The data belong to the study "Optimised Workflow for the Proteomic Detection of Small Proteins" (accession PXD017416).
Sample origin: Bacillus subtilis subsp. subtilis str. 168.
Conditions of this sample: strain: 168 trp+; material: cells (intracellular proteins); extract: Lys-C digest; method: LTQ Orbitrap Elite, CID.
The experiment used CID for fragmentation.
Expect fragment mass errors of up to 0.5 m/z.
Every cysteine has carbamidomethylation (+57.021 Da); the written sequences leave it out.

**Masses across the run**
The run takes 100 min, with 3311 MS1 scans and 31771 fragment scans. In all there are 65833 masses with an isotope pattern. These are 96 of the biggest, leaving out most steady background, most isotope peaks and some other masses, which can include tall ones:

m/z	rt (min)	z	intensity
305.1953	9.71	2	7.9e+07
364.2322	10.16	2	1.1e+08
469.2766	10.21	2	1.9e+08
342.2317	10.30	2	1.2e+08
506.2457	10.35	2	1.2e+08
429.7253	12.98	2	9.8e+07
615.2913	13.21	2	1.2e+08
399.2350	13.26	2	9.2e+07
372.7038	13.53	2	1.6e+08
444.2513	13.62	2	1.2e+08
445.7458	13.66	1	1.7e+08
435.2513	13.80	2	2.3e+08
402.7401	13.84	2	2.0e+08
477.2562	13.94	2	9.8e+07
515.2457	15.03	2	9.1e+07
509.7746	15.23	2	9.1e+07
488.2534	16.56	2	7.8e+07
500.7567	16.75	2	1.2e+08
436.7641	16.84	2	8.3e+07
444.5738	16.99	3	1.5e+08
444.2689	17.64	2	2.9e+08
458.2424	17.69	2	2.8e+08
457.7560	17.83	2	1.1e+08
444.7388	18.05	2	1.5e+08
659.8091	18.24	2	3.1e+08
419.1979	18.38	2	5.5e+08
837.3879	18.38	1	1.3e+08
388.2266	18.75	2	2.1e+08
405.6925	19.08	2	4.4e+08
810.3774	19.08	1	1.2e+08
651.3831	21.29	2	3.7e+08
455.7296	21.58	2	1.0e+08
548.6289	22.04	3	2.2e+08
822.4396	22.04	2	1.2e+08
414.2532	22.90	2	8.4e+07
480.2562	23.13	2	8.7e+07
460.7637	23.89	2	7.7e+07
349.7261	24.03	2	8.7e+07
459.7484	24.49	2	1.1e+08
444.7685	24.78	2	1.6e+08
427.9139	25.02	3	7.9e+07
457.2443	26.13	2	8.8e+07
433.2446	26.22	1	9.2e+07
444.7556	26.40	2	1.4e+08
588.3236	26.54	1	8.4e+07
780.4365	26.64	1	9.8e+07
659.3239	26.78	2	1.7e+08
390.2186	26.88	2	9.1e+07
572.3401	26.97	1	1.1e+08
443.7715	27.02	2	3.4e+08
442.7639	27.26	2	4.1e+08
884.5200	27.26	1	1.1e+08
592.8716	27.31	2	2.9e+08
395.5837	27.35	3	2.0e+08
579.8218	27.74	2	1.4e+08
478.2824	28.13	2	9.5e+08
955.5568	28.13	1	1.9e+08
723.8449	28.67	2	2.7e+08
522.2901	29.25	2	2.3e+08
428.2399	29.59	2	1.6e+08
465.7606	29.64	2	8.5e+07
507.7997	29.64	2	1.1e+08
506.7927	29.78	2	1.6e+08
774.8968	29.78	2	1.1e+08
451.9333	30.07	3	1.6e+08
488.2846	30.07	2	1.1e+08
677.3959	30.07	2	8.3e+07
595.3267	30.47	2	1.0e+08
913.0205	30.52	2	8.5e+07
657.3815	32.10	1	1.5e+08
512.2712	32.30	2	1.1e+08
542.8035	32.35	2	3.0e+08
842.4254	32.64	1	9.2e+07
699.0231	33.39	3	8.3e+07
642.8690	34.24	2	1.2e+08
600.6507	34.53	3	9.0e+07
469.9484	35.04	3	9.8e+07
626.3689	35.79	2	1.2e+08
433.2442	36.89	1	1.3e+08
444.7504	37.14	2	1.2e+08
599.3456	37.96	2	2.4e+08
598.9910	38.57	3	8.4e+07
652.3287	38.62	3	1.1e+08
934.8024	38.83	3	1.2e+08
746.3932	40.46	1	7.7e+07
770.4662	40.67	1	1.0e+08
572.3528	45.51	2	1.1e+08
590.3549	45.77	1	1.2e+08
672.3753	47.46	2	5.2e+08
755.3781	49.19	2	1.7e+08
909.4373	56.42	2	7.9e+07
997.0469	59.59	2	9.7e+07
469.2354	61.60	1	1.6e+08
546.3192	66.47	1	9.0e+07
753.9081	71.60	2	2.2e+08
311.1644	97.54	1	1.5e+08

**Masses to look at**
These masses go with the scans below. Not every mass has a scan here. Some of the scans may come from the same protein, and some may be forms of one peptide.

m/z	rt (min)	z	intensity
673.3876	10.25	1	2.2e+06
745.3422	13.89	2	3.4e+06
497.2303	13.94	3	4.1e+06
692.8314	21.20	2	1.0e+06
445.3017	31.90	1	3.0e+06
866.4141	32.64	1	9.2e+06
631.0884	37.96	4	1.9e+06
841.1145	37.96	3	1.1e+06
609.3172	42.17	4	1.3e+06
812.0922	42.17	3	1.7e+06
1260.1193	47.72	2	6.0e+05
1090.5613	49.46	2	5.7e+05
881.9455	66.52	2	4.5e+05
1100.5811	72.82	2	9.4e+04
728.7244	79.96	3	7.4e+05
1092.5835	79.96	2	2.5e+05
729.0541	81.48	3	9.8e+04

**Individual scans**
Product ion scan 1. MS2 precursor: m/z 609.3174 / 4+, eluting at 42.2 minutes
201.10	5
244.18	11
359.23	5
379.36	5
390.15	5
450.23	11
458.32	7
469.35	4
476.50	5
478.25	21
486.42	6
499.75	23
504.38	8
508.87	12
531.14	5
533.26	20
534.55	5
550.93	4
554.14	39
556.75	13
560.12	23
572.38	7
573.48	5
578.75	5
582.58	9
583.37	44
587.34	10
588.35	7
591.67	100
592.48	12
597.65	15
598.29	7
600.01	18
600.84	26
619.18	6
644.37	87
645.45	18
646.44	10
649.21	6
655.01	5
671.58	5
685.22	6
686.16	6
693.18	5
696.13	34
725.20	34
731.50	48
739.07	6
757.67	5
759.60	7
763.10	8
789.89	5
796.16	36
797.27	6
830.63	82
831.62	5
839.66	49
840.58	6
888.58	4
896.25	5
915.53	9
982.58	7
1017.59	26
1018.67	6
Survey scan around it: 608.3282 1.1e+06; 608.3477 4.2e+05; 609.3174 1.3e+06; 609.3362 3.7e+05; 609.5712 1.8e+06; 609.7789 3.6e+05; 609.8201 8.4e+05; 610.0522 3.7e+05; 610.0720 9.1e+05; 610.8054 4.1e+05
Explained peaks:
244.18  y2
359.23  y3
587.34  y5
644.37  y6
696.13  b11^2
731.50  b12^2
796.16  b13^2
839.66  b14^2
560.12  b14^3
896.25  b15^2
830.63  b14-H2O^2
915.53  b16-H2O^2
645.45  y6 13C
Peptide call: ARVYYERIEPIAESLGDLDPK, strong

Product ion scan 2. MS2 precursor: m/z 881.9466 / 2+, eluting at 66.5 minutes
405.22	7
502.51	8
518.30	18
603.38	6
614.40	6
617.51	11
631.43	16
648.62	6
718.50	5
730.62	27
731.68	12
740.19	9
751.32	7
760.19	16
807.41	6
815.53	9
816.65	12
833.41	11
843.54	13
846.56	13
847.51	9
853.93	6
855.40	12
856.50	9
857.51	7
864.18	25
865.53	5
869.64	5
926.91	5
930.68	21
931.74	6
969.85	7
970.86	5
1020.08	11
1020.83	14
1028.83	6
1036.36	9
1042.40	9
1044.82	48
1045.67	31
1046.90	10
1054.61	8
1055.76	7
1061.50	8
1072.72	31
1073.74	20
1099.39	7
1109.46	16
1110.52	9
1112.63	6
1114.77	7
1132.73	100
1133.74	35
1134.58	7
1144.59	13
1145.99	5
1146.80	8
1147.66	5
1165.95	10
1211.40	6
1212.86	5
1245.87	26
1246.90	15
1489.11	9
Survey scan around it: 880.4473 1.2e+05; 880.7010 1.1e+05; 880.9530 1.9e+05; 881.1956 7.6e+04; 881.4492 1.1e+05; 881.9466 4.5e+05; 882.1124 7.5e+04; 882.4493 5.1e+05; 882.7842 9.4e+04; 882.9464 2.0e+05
Explained peaks:
502.51  y4
617.51  y5
730.62  y6
843.54  y7
930.68  y8
1045.67  y9
1132.73  y10
1245.87  y11
518.30  b4
631.43  b5
718.50  b6
833.41  b7
1146.80  b10
1114.77  y10-H2O
816.65  y14-H2O^2
614.40  b5-NH3
815.53  b7-H2O
603.38  a5
731.68  y6 13C
931.74  y8 13C
1133.74  y10 13C
1147.66  b10 13C
1246.90  y11 13C
Peptide call: ICDQ[+0.9840]ISDSILDEILK, strong

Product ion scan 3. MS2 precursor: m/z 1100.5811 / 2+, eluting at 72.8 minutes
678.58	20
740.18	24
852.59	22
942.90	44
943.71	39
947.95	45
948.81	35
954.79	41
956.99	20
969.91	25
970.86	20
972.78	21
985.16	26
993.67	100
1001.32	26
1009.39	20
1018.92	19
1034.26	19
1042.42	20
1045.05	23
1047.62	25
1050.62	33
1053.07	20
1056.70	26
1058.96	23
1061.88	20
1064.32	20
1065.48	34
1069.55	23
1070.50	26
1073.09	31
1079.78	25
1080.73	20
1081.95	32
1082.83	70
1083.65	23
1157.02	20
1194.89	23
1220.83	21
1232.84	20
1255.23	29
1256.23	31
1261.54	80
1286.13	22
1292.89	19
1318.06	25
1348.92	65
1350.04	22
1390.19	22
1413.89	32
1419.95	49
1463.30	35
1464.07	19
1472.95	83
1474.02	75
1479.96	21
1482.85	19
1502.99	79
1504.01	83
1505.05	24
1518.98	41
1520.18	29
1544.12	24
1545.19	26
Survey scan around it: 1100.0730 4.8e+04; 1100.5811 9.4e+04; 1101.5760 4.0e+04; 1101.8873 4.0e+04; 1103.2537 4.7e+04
Explained peaks:
1220.83  y11
1348.92  y13
1419.95  y14
1518.98  y15
993.67  y19^2
852.59  b8
1482.85  b14
1056.70  y10-NH3
1350.04  y13 13C
1520.18  y15 13C
Peptide call: LTPEQIVAGAM[+15.9949]ELLNEAGISK, strong

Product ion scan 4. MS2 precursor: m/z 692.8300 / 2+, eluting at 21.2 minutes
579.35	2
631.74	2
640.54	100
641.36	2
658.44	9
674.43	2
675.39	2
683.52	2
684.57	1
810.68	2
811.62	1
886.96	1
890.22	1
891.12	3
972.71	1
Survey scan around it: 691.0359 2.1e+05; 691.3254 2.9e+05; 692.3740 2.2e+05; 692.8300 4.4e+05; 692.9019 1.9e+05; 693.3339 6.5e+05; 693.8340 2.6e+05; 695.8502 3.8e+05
Explained peaks: -
Peptide call: unknown

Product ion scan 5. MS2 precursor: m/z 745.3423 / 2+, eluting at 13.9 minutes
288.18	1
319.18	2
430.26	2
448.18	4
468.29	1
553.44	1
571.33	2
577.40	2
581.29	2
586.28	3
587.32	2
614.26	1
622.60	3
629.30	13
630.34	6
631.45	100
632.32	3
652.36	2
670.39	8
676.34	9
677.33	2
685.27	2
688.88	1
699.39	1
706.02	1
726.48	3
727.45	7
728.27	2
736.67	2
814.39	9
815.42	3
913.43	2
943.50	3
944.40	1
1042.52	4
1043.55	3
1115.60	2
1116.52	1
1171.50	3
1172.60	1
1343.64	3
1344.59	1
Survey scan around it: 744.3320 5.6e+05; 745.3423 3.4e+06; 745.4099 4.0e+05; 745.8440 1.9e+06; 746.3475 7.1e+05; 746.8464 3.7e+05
Explained peaks:
319.18  y3
448.18  y4
676.34  y6
631.45  y11^2
699.39  b6
814.39  b7
913.43  b8
1042.52  b9
1171.50  b10
586.28  b10^2
1343.64  b12
677.33  y6 13C
815.42  b7 13C
1043.55  b9 13C
1344.59  b12 13C
Peptide call: IDARENDVEEGDK, very strong

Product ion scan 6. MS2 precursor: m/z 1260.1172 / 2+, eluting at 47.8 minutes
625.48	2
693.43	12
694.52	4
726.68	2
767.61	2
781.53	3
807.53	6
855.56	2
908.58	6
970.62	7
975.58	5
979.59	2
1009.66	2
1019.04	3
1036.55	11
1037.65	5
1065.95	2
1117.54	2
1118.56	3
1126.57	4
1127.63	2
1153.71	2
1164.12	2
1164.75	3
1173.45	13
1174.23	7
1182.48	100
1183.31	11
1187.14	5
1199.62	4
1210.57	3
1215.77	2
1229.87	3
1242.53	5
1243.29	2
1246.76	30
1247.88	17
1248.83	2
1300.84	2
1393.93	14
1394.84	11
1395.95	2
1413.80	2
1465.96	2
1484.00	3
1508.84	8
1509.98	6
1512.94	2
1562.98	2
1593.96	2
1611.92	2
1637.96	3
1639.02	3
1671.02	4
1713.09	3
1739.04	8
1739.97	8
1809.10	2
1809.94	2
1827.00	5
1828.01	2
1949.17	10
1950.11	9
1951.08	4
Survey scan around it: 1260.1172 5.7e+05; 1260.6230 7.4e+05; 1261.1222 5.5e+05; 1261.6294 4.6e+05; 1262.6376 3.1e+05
Explained peaks:
693.43  y6
807.53  y7
908.58  y8
979.59  y9
1036.55  y10
1246.76  y12
1393.93  y13
1508.84  y14
1637.96  y15
1739.04  y16
1949.17  y18
1182.48  y22^2
781.53  b8
1126.57  b11
1484.00  b14
1611.92  b16
1713.09  b17
1827.00  b18
1229.87  y12-NH3
1173.45  y22-H2O^2
1593.96  b16-H2O
694.52  y6 13C
1037.65  y10 13C
1127.63  b11 13C
1247.88  y12 13C
1394.84  y13 13C
1509.98  y14 13C
1639.02  y15 13C
1739.97  y16 13C
1828.01  b18 13C
1950.11  y18 13C
Peptide call: GVPETSPITEDFPLGATNPYGQTK, very strong

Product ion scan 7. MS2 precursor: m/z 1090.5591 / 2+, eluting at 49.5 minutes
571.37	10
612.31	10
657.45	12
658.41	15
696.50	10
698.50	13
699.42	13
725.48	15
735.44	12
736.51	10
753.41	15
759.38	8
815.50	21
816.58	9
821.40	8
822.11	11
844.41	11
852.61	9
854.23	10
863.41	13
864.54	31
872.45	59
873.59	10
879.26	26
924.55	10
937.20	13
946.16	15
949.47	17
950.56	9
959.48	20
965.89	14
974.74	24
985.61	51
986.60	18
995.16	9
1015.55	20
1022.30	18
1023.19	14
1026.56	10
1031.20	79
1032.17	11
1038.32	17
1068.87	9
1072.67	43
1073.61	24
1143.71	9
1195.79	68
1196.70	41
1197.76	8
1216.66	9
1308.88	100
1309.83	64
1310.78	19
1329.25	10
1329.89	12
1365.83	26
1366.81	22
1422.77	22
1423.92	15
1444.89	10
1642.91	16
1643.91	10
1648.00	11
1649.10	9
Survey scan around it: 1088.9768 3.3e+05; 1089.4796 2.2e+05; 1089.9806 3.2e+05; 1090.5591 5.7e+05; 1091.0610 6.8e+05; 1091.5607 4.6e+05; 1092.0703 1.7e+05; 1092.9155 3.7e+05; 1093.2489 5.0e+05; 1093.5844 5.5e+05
Explained peaks:
815.50  y9
872.45  y10
985.61  y11
1444.89  y15
1642.91  y17
822.11  y17^2
879.26  y18^2
949.47  b8
1195.79  b10
1308.88  b11
1365.83  b12
1422.77  b13
1648.00  b15
974.74  b19^2
1031.20  b20^2
816.58  y9 13C
873.59  y10 13C
950.56  b8 13C
986.60  y11 13C
1196.70  b10 13C
1309.83  b11 13C
1366.81  b12 13C
1423.92  b13 13C
1643.91  y17 13C
1649.10  b15 13C
Peptide call: YFINPTGRFVIGGPQGDAGLT, very strong

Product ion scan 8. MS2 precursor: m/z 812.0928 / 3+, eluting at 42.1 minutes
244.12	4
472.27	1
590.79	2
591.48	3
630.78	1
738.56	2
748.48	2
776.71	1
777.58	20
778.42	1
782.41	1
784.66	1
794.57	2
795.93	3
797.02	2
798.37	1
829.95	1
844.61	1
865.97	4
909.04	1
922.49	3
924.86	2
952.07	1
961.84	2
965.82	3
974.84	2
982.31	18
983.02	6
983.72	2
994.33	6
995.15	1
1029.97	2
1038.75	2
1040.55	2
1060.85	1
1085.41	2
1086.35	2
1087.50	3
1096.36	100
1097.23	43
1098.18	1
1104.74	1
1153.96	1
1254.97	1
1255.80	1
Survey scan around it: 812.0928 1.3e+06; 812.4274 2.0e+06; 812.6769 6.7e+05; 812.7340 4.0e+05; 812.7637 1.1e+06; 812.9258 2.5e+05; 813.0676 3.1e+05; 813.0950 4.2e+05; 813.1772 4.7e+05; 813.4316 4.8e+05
Explained peaks:
244.12  y2
590.79  b9^2
795.93  b13^2
982.31  b17^2
1096.36  b19^2
Peptide call: ARVYYERIEPIAESLGDLDPK, strong

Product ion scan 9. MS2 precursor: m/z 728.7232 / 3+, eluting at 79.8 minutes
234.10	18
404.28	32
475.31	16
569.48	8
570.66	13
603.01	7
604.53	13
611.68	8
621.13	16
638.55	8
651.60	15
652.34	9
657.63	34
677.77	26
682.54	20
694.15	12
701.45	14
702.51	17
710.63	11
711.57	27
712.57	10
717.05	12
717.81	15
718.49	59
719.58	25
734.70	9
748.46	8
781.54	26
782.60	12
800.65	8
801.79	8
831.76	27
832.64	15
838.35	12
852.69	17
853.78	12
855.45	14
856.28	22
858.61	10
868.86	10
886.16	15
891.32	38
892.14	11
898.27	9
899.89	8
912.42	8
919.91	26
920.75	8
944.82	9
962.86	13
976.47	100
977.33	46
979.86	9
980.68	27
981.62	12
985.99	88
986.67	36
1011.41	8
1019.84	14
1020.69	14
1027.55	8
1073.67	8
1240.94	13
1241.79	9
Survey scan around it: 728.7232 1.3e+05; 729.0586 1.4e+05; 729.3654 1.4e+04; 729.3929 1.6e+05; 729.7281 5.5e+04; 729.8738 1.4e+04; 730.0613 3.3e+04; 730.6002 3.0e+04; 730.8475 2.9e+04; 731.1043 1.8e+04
Explained peaks:
234.10  y2
404.28  y4
475.31  y5
604.53  y6
718.49  y7
831.76  y8
944.82  y9
1073.67  y10
603.01  y11^2
638.55  y12^2
702.51  y14^2
985.99  y19^2
569.48  b5
682.54  b6
781.54  b7
852.69  b8
980.68  b10
621.13  b12^2
677.77  b13^2
855.45  b16^2
891.32  b17^2
919.91  b18^2
976.47  b19^2
1019.84  b20^2
701.45  y7-NH3
719.58  y7 13C
782.60  b7 13C
832.64  y8 13C
981.62  b10 13C
Peptide call: LTPEQIVAGAMELLNEAGISK, very strong

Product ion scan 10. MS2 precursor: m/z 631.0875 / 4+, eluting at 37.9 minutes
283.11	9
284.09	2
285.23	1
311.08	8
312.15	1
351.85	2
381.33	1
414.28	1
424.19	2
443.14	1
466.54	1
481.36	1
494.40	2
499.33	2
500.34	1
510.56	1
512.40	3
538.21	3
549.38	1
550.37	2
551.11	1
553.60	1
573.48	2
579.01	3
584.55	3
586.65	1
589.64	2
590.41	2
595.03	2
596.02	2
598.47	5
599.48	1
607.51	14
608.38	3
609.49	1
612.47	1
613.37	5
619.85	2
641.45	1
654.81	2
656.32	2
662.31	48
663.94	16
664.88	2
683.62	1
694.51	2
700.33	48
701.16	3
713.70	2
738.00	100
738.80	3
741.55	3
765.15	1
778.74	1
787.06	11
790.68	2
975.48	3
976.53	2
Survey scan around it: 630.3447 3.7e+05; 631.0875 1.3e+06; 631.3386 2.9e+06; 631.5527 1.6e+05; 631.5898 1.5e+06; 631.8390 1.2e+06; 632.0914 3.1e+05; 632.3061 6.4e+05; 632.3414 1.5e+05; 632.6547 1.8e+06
Explained peaks:
351.85  y7^2
579.01  y12^2
607.51  y13^2
663.94  y14^2
713.70  y15^2
662.31  y20^3
700.33  y21^3
738.00  y22^3
311.08  b2
424.19  b3
538.21  b4
613.37  y6-H2O
283.11  a2
787.06  y16^2 or y23^3
Peptide call: YFINPTGRFVIGGPQGDAGLTGRK, strong

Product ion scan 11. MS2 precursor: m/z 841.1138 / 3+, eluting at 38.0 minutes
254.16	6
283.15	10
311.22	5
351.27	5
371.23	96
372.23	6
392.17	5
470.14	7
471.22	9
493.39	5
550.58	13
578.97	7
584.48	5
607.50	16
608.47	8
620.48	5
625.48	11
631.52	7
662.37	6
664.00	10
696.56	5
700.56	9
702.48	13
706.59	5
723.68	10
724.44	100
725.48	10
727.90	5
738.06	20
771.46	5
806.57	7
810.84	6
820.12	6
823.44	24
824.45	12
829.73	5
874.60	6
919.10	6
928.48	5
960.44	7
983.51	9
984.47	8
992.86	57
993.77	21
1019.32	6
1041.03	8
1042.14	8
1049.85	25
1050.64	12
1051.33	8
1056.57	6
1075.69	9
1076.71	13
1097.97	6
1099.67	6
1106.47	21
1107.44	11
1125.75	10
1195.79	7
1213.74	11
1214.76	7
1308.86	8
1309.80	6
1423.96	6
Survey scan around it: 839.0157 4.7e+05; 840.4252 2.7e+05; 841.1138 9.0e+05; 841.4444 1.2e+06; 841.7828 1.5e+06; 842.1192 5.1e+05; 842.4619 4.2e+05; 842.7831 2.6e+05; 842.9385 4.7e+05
Same neutral mass as scan 10, at another charge and at about the same time. Shared peaks include scan 10's b2, y12^2, y13^2, y14^2 and y22^3.
Explained peaks:
631.52  y6
702.48  y7
874.60  y9
1099.67  y11
550.58  y11^2
578.97  y12^2
1213.74  y13
607.50  y13^2
664.00  y14^2
992.86  y20^2
1049.85  y21^2
1106.47  y22^2
738.06  y22^3
311.22  b2
983.51  y20-H2O^2
283.15  a2
1214.76  y13 13C
Peptide call: YFINPTGRFVIGGPQGDAGLTGRK, strong

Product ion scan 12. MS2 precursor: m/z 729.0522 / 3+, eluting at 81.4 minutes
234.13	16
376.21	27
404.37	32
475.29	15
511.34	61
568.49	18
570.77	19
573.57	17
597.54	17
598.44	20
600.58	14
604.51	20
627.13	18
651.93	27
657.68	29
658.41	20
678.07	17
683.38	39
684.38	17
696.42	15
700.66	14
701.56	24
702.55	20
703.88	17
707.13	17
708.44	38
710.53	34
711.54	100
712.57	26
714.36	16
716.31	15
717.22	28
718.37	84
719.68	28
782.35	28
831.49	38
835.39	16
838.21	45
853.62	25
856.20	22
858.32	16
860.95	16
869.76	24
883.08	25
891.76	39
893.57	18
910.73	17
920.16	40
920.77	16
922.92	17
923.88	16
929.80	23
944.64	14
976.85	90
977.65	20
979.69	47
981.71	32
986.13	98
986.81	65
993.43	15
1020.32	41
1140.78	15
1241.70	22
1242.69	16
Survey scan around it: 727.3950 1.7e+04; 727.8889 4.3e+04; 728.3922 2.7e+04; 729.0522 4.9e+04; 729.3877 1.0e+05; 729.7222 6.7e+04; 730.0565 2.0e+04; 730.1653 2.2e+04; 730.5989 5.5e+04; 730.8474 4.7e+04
Against scan 9, this peptide measures about 0.99 Da heavier. Recurring here: that scan's y2, y4, y5, y6, y7, y8, y9 and y19^2.
Explained peaks:
234.13  y2
404.37  y4
475.29  y5
604.51  y6
718.37  y7
831.49  y8
944.64  y9
986.13  y19^2
683.38  b6
782.35  b7
853.62  b8
981.71  b10
1241.70  b12
678.07  b13^2
856.20  b16^2
891.76  b17^2
920.16  b18^2
976.85  b19^2
1020.32  b20^2
835.39  b8-H2O
893.57  b9-NH3
684.38  b6 13C
1242.69  b12 13C
Peptide call: LTPEQ[+0.9840]IVAGAMELLNEAGISK, strong

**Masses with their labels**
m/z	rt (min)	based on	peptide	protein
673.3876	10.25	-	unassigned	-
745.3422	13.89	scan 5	IDARENDVEEGDK	efeM
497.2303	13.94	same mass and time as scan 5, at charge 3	IDARENDVEEGDK	efeM
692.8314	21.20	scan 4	unassigned	-
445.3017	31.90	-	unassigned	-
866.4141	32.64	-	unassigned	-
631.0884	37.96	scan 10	YFINPTGRFVIGGPQGDAGLTGRK	metK
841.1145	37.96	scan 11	YFINPTGRFVIGGPQGDAGLTGRK	metK
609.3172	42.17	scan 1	ARVYYERIEPIAESLGDLDPK	efeM
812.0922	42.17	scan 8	ARVYYERIEPIAESLGDLDPK	efeM
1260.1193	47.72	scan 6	GVPETSPITEDFPLGATNPYGQTK	galE
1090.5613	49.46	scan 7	YFINPTGRFVIGGPQGDAGLT	metK
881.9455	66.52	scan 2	ICDQ[+0.9840]ISDSILDEILK	metK
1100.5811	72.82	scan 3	LTPEQIVAGAM[+15.9949]ELLNEAGISK	efeM
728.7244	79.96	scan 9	LTPEQIVAGAMELLNEAGISK	efeM
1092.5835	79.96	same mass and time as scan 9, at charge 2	LTPEQIVAGAMELLNEAGISK	efeM
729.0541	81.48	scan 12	LTPEQ[+0.9840]IVAGAMELLNEAGISK	efeM

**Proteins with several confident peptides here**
- Scans 1, 3, 5, 8, 9 and 12: 3 peptides of Iron uptake system component EfeM (efeM, P39596). These scans cover residues 191-224 and 267-287 of its 385 residues.
- Scans 2, 7, 10 and 11: 3 peptides of S-adenosylmethionine synthase (metK, P54419). These scans cover residues 21-35 and 237-260 of its 400 residues.